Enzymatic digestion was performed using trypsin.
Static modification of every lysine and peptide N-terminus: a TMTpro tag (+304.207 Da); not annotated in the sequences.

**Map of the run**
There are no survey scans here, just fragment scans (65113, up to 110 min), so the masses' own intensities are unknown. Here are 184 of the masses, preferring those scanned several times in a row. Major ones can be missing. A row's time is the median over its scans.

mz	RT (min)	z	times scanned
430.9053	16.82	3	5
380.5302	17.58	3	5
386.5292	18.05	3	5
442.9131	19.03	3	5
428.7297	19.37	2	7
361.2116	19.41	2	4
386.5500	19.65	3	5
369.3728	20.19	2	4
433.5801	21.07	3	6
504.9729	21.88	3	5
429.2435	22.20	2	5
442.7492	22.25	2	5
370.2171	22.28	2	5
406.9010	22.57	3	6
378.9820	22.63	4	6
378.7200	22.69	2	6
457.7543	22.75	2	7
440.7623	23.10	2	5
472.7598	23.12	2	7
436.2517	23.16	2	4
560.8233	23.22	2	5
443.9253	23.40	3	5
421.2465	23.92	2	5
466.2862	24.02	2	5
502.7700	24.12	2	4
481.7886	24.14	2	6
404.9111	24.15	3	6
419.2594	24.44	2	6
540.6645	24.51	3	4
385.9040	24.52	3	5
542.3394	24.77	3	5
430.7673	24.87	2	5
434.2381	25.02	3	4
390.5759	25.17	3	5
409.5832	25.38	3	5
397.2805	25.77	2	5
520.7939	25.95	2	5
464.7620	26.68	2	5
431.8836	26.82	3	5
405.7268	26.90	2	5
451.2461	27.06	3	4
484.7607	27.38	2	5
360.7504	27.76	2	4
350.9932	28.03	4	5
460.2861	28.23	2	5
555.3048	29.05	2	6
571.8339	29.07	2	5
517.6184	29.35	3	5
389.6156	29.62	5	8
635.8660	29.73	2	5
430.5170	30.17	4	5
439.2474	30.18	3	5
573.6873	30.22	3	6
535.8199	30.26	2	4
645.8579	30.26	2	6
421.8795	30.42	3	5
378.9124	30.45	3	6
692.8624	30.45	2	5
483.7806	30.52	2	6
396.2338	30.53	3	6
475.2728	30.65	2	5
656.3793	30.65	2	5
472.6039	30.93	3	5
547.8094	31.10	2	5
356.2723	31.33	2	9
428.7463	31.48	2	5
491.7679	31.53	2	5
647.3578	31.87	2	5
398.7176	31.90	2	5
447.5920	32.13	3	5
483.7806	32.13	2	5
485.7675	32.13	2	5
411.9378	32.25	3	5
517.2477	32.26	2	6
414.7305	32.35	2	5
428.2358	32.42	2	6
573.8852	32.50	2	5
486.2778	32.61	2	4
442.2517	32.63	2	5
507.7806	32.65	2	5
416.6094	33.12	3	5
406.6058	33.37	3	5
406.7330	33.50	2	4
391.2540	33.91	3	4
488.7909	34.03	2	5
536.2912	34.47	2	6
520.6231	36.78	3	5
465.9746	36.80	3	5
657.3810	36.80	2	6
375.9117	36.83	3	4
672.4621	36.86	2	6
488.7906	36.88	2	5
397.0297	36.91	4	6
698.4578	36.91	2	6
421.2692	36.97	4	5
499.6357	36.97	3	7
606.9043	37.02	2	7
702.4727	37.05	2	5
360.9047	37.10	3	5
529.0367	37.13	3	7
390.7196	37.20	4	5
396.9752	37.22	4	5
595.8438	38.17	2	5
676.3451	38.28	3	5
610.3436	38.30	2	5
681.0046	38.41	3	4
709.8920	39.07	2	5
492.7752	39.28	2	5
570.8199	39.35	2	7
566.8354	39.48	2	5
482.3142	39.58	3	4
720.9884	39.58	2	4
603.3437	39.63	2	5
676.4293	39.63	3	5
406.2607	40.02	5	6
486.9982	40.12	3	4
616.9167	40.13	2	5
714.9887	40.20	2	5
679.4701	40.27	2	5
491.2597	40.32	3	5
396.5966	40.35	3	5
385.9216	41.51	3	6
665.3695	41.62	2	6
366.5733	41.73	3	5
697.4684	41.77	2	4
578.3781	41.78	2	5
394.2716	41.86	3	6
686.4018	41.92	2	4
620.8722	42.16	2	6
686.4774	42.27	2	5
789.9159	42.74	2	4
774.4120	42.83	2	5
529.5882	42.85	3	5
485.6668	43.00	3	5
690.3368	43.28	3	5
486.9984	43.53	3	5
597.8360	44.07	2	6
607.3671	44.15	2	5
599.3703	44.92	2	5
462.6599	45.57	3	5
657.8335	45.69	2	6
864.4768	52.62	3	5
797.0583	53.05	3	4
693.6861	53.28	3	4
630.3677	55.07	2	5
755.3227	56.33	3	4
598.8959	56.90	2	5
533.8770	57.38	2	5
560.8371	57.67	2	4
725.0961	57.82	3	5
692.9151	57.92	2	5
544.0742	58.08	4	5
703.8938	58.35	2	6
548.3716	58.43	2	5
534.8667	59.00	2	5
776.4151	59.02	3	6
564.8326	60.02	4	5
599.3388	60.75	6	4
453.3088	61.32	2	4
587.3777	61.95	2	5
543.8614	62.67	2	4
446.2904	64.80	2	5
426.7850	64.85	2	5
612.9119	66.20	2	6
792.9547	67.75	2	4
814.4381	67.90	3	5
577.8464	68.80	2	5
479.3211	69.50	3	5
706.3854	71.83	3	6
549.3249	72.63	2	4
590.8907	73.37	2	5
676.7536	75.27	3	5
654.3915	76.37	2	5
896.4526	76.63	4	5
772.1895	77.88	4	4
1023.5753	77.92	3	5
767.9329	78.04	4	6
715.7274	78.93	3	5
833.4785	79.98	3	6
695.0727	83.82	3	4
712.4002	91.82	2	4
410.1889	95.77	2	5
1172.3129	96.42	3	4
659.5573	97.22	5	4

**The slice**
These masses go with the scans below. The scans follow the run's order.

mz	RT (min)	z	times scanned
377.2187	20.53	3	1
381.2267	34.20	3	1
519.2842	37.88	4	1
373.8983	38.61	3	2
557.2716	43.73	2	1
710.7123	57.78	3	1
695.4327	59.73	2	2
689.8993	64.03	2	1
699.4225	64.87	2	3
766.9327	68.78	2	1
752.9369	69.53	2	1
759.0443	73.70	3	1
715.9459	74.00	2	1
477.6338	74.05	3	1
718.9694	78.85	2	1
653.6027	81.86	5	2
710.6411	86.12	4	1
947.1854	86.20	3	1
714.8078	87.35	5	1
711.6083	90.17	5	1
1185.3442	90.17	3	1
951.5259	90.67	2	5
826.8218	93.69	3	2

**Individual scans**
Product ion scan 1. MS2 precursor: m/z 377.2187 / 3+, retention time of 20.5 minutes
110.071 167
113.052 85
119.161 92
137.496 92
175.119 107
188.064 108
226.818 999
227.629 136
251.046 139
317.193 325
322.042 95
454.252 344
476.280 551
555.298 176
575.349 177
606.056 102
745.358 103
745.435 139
First choice: GNVTHAAR (prob. 0.90)
Fragment ions: 110.071 immonium H, 175.119 y1, 227.629 y4++, 317.193 y3, 454.252 y4, 476.280 b2, 555.298 y5, 575.349 b3

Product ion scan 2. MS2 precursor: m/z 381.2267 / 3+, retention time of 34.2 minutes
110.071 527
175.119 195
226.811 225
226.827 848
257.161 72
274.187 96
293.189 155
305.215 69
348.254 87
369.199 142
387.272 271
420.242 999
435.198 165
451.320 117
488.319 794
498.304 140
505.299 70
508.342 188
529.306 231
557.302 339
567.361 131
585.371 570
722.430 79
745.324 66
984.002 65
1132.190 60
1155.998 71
First choice: DHPTLVR (prob. 0.99)
Fragment ions: 110.071 immonium H, 175.119 y1, 257.161 y2-NH3, 274.187 y2, 293.189 y5++, 305.215 tag ion, 369.199 b4-H2O++, 387.272 y3, 420.242 b1, 488.319 y4, 529.306 a2, 557.302 b2, 567.361 y5-H2O, 585.371 y5, 722.430 y6

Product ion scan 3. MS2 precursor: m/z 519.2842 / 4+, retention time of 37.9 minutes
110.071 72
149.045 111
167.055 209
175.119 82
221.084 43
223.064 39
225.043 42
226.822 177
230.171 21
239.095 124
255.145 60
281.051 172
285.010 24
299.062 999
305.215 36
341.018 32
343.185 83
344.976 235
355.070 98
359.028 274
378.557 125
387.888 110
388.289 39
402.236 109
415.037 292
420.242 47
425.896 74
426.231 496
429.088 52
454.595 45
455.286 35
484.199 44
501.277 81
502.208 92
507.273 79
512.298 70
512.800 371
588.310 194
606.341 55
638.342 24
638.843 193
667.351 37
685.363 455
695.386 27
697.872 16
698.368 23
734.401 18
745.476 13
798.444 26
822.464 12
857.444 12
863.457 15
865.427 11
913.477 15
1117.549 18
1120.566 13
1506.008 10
First choice: DGKDHDIPSASAPR (prob. 0.99)
Fragment ions: 110.071 immonium H, 175.119 y1, 255.145 y2-NH3, 305.215 tag ion, 343.185 y7++, 387.888 b5+++, 420.242 b1, 426.231 b6+++, 455.286 b3++, 501.277 y5, 512.800 b4++, 588.310 y6, 638.843 b6++, 667.351 y7-H2O, 685.363 y7, 695.386 b7++, 798.444 y8, 913.477 y9

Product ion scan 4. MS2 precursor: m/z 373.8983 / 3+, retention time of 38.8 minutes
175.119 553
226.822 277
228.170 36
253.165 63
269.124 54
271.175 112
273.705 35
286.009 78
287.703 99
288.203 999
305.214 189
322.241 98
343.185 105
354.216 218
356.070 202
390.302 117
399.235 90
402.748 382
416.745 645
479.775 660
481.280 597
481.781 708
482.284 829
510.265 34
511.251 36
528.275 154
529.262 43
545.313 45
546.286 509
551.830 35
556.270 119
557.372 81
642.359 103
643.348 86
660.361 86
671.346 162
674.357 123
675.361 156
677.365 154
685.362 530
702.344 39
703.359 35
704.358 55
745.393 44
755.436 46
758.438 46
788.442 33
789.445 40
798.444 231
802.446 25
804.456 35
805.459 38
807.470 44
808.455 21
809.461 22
First choice: no reliable match

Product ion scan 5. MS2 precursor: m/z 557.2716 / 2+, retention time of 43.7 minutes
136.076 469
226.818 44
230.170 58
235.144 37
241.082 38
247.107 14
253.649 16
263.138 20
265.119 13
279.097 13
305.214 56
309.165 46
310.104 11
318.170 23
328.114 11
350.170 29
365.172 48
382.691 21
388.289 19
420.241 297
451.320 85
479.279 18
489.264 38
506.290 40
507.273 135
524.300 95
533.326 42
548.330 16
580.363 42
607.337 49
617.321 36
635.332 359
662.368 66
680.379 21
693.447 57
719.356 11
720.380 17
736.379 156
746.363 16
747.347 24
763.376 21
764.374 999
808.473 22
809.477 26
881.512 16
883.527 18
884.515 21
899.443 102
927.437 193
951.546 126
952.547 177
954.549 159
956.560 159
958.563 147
First choice: no reliable match

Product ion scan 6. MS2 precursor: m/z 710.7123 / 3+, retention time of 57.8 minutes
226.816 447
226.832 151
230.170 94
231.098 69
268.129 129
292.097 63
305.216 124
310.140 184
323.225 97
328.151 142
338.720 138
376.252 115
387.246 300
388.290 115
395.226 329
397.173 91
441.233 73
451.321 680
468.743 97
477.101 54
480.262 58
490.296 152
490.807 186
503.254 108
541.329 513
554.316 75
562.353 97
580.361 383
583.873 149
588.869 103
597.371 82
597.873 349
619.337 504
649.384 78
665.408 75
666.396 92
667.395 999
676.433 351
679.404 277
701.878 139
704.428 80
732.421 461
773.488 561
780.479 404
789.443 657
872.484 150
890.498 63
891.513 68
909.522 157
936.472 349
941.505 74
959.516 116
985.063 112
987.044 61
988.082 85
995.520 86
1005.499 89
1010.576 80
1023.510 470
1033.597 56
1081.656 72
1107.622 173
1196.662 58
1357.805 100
First choice: ANELGM(+15.99)SPTELSEK (prob. 0.99)
Fragment ions: 231.098 internal TE, 292.097 internal GM(+15.99)S, 305.216 tag ion, 310.140 internal PTE-H2O, 328.151 internal PTE, 376.252 b1, 441.233 internal PTEL, 451.321 y1, 490.296 b2, 554.316 y7++, 562.353 y2-H2O, 580.361 y2, 619.337 b3, 649.384 y3-H2O, 667.395 y3, 704.428 a4, 732.421 b4, 780.479 y4, 789.443 b5, 872.484 b6-CH4SO, 891.513 y5-H2O, 909.522 y5, 936.472 b6, 959.516 b7-CH4SO, 995.520 a7, 1005.499 b7-H2O, 1010.576 y6, 1023.510 b7, 1107.622 y7

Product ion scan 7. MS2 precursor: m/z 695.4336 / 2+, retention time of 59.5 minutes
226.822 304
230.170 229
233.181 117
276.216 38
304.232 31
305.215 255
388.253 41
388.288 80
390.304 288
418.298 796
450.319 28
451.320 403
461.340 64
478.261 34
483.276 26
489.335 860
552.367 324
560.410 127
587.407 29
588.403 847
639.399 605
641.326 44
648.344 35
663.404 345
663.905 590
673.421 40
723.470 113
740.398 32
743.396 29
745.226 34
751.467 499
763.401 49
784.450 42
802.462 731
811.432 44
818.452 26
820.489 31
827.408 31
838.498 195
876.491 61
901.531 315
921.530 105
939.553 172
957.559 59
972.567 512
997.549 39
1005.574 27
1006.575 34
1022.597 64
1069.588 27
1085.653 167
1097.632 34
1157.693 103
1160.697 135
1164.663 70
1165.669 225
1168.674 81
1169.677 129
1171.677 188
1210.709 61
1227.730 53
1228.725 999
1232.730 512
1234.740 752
First choice: LAVYSTK (prob. 0.99)
Fragment ions: 305.215 tag ion, 390.304 a1, 418.298 b1, 451.320 y1, 461.340 a2, 489.335 b2, 552.367 y2, 560.410 a3, 588.403 b3, 639.399 y3, 723.470 a4, 751.467 b4, 784.450 y4-H2O, 802.462 y4, 820.489 b5-H2O, 838.498 b5, 901.531 y5, 921.530 b6-H2O, 939.553 b6, 972.567 y6

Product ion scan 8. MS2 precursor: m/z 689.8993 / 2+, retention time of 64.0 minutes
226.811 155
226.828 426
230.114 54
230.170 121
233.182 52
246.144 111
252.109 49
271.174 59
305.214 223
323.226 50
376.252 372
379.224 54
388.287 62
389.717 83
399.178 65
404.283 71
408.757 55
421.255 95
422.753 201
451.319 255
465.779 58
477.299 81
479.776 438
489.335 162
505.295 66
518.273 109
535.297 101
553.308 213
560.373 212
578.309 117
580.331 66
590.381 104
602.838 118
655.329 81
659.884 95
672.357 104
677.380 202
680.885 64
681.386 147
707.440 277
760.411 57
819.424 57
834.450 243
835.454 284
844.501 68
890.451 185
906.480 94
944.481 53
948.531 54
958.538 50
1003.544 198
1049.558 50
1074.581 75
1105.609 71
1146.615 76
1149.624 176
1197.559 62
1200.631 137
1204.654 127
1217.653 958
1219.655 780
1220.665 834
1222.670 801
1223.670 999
First choice: ALAFHNFVR (prob. 0.99)
Fragment ions: 305.214 tag ion, 376.252 b1, 399.178 internal FHN, 421.255 y3, 422.753 b5++, 479.776 b6++, 489.335 b2, 518.273 y4-NH3, 535.297 y4, 553.308 b7++, 560.373 b3, 602.838 b8++, 655.329 y5-NH3, 672.357 y5, 680.885 precursor-H2O++, 681.386 precursor-NH3++, 707.440 b4, 819.424 y6, 844.501 b5, 958.538 b6, 1003.544 y8, 1105.609 b7

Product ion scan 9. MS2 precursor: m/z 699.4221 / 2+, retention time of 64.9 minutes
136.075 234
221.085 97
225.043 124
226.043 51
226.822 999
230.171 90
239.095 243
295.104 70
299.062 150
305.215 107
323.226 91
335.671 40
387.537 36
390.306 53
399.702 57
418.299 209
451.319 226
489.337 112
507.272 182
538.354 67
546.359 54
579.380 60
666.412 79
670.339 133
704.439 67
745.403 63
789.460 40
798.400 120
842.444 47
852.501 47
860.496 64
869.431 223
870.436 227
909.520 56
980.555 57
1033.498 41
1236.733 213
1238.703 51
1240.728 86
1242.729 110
First choice: LAGWGASK (prob. 0.99)
Fragment ions: 305.215 tag ion, 390.306 a1, 418.299 b1, 451.319 y1, 489.337 b2, 538.354 y2, 546.359 b3, 666.412 y4, 789.460 b5, 860.496 b6, 909.520 y6, 980.555 y7

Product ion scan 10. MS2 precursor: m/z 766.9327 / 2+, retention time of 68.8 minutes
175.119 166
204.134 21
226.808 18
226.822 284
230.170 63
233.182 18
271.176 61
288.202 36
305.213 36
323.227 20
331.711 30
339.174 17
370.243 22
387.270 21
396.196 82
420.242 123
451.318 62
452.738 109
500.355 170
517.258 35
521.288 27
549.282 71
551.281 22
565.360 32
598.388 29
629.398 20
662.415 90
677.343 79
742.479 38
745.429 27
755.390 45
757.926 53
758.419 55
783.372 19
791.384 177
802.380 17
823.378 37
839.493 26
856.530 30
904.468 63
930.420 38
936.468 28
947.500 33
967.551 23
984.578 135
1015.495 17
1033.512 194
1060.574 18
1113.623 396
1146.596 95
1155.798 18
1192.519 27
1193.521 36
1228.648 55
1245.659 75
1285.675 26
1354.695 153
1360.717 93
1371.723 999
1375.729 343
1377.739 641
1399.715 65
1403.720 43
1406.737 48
First choice: DEQNLELVLR (prob. 0.99)
Fragment ions: 175.119 y1, 271.176 y2-NH3, 288.202 y2, 305.213 tag ion, 370.243 y3-NH3, 387.270 y3, 420.242 b1, 500.355 y4, 521.288 a2, 549.282 b2, 629.398 y5, 677.343 b3, 742.479 y6, 757.926 precursor-H2O++, 758.419 precursor-NH3++, 791.384 b4, 839.493 y7-NH3, 856.530 y7, 904.468 b5, 967.551 y8-NH3, 984.578 y8, 1015.495 b6-H2O, 1033.512 b6, 1113.623 y9, 1146.596 b7, 1228.648 b8-NH3, 1245.659 b8

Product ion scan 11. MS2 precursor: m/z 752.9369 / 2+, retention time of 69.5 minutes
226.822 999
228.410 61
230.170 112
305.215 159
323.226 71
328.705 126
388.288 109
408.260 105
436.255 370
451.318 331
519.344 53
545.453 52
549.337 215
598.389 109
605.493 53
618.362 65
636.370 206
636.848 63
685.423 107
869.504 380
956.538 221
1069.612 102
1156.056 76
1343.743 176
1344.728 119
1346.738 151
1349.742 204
First choice: MISPSSFK (prob. 0.95)
Fragment ions: 305.215 tag ion, 408.260 a1, 436.255 b1, 451.318 y1, 549.337 b2, 598.389 y2, 618.362 b3-H2O, 636.370 b3, 685.423 y3, 869.504 y5, 956.538 y6, 1069.612 y7

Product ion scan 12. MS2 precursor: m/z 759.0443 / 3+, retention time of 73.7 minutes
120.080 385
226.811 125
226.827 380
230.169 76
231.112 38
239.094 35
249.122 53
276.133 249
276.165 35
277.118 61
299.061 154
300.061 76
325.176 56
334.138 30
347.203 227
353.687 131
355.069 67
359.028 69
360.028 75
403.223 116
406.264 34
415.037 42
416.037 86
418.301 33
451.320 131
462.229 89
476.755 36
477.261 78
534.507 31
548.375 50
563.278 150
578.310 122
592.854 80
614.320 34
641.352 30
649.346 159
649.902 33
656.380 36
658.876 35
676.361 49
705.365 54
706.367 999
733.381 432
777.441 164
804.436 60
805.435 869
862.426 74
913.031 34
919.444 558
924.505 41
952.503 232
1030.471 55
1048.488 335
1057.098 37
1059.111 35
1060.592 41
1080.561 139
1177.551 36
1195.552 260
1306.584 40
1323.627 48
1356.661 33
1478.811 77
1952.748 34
First choice: GDTAGVFQFEGEGITDATR (prob. 0.99)
Fragment ions: 120.080 immonium F, 249.122 internal FE-CO, 276.133 internal FQ, 276.165 y2, 277.118 internal FE, 334.138 internal FEG, 347.203 y3, 462.229 y4, 477.261 b2, 563.278 y5, 578.310 b3, 649.346 b4, 676.361 y6, 706.367 b5, 733.381 y7, 777.441 a6, 805.435 b6, 862.426 y8, 919.444 y9, 924.505 a7, 952.503 b7, 1030.471 y10-H2O, 1048.488 y10, 1080.561 b8, 1177.551 y11-H2O, 1195.552 y11, 1306.584 y12-NH3, 1356.661 b10

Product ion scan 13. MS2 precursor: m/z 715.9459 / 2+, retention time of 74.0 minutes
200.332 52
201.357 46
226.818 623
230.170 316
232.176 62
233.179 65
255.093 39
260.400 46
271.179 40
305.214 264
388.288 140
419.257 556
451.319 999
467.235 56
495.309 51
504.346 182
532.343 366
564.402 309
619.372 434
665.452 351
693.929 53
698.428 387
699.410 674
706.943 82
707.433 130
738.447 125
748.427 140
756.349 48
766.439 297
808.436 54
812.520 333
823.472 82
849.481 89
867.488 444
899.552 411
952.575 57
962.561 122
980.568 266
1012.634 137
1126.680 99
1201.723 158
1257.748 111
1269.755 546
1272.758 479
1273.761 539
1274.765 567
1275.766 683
First choice: NLSFTLK (prob. 0.99)
Fragment ions: 305.214 tag ion, 419.257 b1, 451.319 y1, 504.346 a2, 532.343 b2, 564.402 y2, 619.372 b3, 665.452 y3, 706.943 precursor-H2O++, 707.433 precursor-NH3++, 738.447 a4, 748.427 b4-H2O, 766.439 b4, 812.520 y4, 849.481 b5-H2O, 867.488 b5, 899.552 y5, 952.575 a6, 962.561 b6-H2O, 980.568 b6, 1012.634 y6

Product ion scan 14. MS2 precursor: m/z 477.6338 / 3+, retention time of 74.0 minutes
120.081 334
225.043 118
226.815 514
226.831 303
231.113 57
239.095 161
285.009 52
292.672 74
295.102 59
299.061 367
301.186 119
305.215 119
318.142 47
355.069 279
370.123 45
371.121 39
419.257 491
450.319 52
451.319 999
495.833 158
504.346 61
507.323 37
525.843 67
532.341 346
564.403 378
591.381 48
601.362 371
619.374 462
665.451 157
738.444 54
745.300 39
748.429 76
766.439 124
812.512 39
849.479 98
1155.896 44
The same neutral mass as scan 13, in a different charge state and at about the same time. The peaks in common include scan 13's b1, b2, b3, b4, y1, y2, y3 and y4.
First choice: NLSFTLK (prob. 0.99)
Fragment ions: 120.081 immonium F, 305.215 tag ion, 419.257 b1, 451.319 y1, 504.346 a2, 532.341 b2, 564.403 y2, 591.381 a3, 601.362 b3-H2O, 619.374 b3, 665.451 y3, 738.444 a4, 748.429 b4-H2O, 766.439 b4, 812.512 y4, 849.479 b5-H2O

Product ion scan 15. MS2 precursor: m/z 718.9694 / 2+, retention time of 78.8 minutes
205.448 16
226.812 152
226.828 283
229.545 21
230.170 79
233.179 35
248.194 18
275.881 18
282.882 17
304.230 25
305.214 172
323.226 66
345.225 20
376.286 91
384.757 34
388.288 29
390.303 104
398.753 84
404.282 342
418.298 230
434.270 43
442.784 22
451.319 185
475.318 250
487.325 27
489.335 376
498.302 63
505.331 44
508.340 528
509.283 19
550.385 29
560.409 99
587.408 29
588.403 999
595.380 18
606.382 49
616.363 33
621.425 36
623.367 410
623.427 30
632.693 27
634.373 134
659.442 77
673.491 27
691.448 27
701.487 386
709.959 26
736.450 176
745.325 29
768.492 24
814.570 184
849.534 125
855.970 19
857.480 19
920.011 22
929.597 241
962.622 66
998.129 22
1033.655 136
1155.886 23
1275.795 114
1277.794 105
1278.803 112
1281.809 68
First choice: VALLLN(+0.98)GK (prob. 0.99)
Fragment ions: 305.214 tag ion, 376.286 a1, 404.282 b1, 451.319 y1, 475.318 b2, 508.340 y2, 560.409 a3, 588.403 b3, 623.367 y3, 673.491 a4, 701.487 b4, 709.959 precursor-H2O++, 736.450 y4, 814.570 b5, 849.534 y5, 929.597 b6, 962.622 y6, 1033.655 y7

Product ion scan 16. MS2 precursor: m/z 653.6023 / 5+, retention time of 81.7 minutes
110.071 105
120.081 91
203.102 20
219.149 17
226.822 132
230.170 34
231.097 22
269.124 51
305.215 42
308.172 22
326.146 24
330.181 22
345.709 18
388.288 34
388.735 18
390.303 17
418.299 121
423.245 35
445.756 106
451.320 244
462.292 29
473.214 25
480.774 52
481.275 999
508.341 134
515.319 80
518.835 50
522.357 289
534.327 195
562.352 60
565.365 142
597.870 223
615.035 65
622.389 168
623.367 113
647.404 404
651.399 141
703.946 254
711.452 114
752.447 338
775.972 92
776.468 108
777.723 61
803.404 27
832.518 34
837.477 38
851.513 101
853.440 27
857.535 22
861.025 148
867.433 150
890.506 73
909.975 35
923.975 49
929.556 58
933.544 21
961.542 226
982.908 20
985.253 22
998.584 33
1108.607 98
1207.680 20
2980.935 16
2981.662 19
First choice: DKAISAVIHGLEGPIKVN(+0.98)GK (prob. 0.95)
Fragment ions: 110.071 immonium H, 305.215 tag ion, 308.172 internal IHG, 451.320 y1, 462.292 b3++, 508.341 y2, 515.319 b9+++, 518.835 b4++, 534.327 b10+++, 562.352 b5++, 597.870 b6++, 615.035 b12+++, 623.367 y3, 647.404 b7++, 703.946 b8++, 711.452 y8++, 775.972 y9++, 776.468 y9++ iso1, 832.518 y10++, 857.535 b11++, 861.025 y11++, 929.556 y12++

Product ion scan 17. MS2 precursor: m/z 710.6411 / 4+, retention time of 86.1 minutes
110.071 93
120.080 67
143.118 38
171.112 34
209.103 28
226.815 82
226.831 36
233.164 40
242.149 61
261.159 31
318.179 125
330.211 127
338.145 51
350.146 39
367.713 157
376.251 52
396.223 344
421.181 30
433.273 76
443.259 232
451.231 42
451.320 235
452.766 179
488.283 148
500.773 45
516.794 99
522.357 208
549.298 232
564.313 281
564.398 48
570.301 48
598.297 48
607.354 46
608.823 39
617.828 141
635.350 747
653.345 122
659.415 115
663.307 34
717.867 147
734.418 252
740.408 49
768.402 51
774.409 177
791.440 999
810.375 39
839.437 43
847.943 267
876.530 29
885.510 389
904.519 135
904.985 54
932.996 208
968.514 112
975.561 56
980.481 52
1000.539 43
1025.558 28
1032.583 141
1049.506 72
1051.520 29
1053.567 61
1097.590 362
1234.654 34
First choice: AGMAVGLAGLFIEAHPDPEHAK (prob. 0.99)
Fragment ions: 110.071 immonium H, 120.080 immonium F, 143.118 internal AV-CO, 171.112 internal AV, 209.103 internal AH, 233.164 internal LF-CO, 242.149 internal GLA, 261.159 internal LF, 318.179 internal GLF, 330.211 y3++, 338.145 internal EAH, 350.146 internal HPD, 376.251 b1, 421.181 internal AHPD, 433.273 b2, 443.259 y5++, 451.231 internal IEAH, 451.320 y1, 500.773 y6++, 522.357 y2, 549.298 y7++, 564.313 b3, 607.354 a4, 608.823 y8-H2O++, 617.828 y8++, 635.350 b4, 653.345 y9++, 659.415 y3, 717.867 y10++, 734.418 b5, 774.409 y11++, 791.440 b6, 839.437 y12-NH3++, 847.943 y12++, 876.530 a7, 885.510 y5, 904.519 b7, 932.996 y14++, 968.514 y15++, 975.561 b8, 1000.539 y6, 1032.583 b9, 1053.567 y17++, 1097.590 y7, 1234.654 y8

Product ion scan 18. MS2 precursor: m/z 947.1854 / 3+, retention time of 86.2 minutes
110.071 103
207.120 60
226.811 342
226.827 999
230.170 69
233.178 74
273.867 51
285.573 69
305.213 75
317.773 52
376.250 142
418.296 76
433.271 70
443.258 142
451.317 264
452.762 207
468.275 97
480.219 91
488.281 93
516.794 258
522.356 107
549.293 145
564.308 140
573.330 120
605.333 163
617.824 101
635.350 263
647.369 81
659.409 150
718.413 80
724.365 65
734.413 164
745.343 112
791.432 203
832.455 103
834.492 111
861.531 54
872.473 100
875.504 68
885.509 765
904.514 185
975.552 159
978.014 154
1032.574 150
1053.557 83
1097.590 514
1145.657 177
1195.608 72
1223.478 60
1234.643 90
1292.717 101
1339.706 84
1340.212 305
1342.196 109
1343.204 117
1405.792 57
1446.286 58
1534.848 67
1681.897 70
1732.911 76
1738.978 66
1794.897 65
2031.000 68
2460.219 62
Same neutral mass as scan 17, in a different charge state and at about the same time. Recurring here: scan 17's y3, y5, y5++, y7, y7++, y8, y8++ and y17++.
First choice: AGMAVGLAGLFIEAHPDPEHAK (prob. 0.99)
Fragment ions: 110.071 immonium H, 305.213 tag ion, 376.250 b1, 433.271 b2, 443.258 y5++, 451.317 y1, 522.356 y2, 549.293 y7++, 564.308 b3, 617.824 y8++, 635.350 b4, 659.409 y3, 734.413 b5, 791.432 b6, 885.509 y5, 904.514 b7, 975.552 b8, 978.014 b17++, 1032.574 b9, 1053.557 y17++, 1097.590 y7, 1145.657 b10, 1195.608 y20-NH3++, 1234.643 y8, 1292.717 b11, 1405.792 b12, 1534.848 b13

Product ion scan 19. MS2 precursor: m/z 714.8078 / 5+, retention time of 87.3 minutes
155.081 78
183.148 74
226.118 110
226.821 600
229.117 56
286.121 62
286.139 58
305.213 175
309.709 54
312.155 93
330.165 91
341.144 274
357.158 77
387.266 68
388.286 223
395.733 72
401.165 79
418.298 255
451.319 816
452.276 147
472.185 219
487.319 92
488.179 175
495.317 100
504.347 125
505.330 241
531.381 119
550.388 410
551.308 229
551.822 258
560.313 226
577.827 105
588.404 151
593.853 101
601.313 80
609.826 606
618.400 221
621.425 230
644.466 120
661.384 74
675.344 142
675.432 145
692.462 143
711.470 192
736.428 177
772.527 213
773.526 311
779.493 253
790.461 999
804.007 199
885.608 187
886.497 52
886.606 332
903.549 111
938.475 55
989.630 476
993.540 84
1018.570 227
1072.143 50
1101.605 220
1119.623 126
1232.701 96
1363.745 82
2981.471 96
First choice: LSLGDLDTLMPQDM(+15.99)INAKPISAAVK (prob. 0.90); or LSLGDLDTLM(+15.99)PQDMINAKPISAAVK (prob. 0.10)
Fragment ions for the leading candidate: 226.118 internal PQ, 229.117 internal DL, 286.139 internal LGD, 305.213 tag ion, 312.155 internal LDT-H2O, 330.165 internal LDT, 341.144 internal PQD, 357.158 internal MPQ, 401.165 internal GDLD, 418.298 b1, 451.319 y1, 472.185 internal MPQD, 487.319 b2-H2O, 488.179 internal PQDM(+15.99), 495.317 y7++, 504.347 internal AK, 505.330 b2, 550.388 y2, 621.425 y3, 661.384 y13+++, 675.432 b4, 692.462 y4, 711.470 y8++, 736.428 y15+++, 779.493 y5, 790.461 b5, 804.007 y10++, 903.549 b6, 989.630 y7, 1018.570 b7, 1101.605 b8-H2O, 1119.623 b8, 1232.701 b9, 1363.745 b10

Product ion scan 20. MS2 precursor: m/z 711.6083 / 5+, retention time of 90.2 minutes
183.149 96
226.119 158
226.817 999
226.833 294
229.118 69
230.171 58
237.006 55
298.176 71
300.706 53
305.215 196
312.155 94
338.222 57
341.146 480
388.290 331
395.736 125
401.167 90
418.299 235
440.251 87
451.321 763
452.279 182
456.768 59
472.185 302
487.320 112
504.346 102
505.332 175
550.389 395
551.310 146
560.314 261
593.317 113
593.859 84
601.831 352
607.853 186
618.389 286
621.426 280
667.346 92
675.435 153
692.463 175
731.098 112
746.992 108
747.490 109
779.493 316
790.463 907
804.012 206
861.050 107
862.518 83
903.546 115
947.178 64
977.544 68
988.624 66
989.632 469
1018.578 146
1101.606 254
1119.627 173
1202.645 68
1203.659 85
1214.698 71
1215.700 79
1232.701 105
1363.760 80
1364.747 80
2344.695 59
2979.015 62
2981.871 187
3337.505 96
Compared with scan 19, the neutral mass is about 16.00 Da lighter. The peaks in common include that scan's b9, y1, y2, y3, y4, y5, y7 and y10++. Moved by the same mass, divided by the ion's charge: scan 19's y15+++ to 731.098.
First choice: LSLGDLDTLMPQDMINAKPISAAVK (prob. 0.99)
Fragment ions: 226.119 internal PQ, 229.118 internal DL, 298.176 internal PIS, 305.215 tag ion, 338.222 y4-NH3++, 341.146 internal PQD, 401.167 internal GDLD, 418.299 b1, 440.251 internal PISAA, 451.321 y1, 472.185 internal MPQD, 487.320 b2-H2O, 504.346 internal AK, 505.332 b2, 550.389 y2, 618.389 internal NAK, 621.426 y3, 675.435 b4, 692.463 y4, 731.098 y15+++, 746.992 y9++, 747.490 y9++ iso1, 779.493 y5, 790.463 b5, 804.012 y10++, 903.546 b6, 989.632 y7, 1018.578 b7, 1101.606 b8-H2O, 1119.627 b8, 1214.698 b9-H2O, 1215.700 b9-H2O iso1, 1232.701 b9

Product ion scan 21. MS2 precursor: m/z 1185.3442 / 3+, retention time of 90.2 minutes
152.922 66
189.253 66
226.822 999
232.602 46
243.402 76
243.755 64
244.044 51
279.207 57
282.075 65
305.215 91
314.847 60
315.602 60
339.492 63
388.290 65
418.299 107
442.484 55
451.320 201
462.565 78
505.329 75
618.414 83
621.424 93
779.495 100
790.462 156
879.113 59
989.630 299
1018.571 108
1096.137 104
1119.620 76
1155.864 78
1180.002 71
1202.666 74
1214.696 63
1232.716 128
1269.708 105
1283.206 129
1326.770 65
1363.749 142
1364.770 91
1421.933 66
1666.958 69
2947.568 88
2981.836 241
The same neutral mass as scan 20, in a different charge state and at about the same time. The peaks in common include scan 20's b5, b7, b8, b9, y1, y3, y5 and y7.
First choice: LSLGDLDTLMPQDMINAKPISAAVK (prob. 0.99)
Fragment ions: 305.215 tag ion, 418.299 b1, 451.320 y1, 505.329 b2, 618.414 b3, 621.424 y3, 779.495 y5, 790.462 b5, 989.630 y7, 1018.571 b7, 1096.137 y15++, 1119.620 b8, 1214.696 b9-H2O, 1232.716 b9, 1283.206 b18++, 1363.749 b10, 1421.933 y8

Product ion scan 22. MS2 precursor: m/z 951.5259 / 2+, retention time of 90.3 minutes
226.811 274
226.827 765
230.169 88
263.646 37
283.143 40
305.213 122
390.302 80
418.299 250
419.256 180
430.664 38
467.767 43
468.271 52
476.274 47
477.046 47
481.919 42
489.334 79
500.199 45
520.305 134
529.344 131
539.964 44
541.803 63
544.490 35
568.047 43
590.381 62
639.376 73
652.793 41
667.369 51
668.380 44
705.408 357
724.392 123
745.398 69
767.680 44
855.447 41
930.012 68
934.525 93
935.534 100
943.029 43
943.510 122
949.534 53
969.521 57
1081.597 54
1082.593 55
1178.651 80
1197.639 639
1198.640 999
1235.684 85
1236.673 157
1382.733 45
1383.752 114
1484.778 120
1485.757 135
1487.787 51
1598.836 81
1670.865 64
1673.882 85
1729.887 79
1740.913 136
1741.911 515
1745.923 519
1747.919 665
First choice: NTFGPIFYELIQR (prob. 0.90)
Fragment ions: 305.213 tag ion, 419.256 b1, 520.305 b2, 529.344 y4, 639.376 a3, 667.369 b3, 724.392 b4, 934.525 b6, 935.534 b6 iso1, 1081.597 b7, 1082.593 b7 iso1, 1178.651 y9, 1235.684 y10, 1382.733 y11
Probable second peptide in the scan: IATDPFVGNLTFFR, charge 2, m/z 951.53; its peaks: 489.334 b2, 590.381 b3, 705.408 b4, 949.534 b6, 1197.639 y10

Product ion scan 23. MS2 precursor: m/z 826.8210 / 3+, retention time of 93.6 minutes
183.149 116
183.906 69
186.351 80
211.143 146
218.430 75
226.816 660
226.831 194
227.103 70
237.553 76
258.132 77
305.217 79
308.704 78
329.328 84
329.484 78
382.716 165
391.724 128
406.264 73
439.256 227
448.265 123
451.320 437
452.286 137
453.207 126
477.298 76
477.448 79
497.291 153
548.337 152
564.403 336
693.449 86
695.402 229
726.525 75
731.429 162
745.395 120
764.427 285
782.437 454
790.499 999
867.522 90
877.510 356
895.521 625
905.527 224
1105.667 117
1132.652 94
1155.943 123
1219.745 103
First choice: TAAFSLPLLQNLDPELK (prob. 0.99)
Fragment ions: 183.149 internal LP-CO, 211.143 internal LP, 227.103 internal PE, 305.217 tag ion, 406.264 b1, 451.320 y1, 452.286 internal PLLQ, 477.298 b2, 548.337 b3, 564.403 y2, 693.449 y3, 695.402 b4, 764.427 b5-H2O, 782.437 b5, 790.499 y4, 867.522 a6, 877.510 b6-H2O, 895.521 b6, 905.527 y5, 1105.667 b8, 1132.652 y7

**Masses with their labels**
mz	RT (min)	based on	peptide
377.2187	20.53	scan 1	GNVTHAAR
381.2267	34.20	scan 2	DHPTLVR
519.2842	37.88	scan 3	DGKDHDIPSASAPR
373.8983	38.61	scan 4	unlabelled
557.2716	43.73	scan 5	unlabelled
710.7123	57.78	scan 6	ANELGM(+15.99)SPTELSEK
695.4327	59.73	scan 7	LAVYSTK
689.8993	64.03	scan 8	ALAFHNFVR
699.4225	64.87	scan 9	LAGWGASK
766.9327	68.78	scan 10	DEQNLELVLR
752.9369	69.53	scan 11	MISPSSFK
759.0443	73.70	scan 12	GDTAGVFQFEGEGITDATR
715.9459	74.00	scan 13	NLSFTLK
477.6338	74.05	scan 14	NLSFTLK
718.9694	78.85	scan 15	VALLLN(+0.98)GK
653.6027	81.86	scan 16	DKAISAVIHGLEGPIKVN(+0.98)GK
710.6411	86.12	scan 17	AGMAVGLAGLFIEAHPDPEHAK
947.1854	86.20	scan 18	AGMAVGLAGLFIEAHPDPEHAK
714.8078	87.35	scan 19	LSLGDLDTLMPQDM(+15.99)INAKPISAAVK (site uncertain)
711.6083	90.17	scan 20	LSLGDLDTLMPQDMINAKPISAAVK
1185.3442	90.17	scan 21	LSLGDLDTLMPQDMINAKPISAAVK
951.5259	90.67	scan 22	NTFGPIFYELIQR
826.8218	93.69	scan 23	TAAFSLPLLQNLDPELK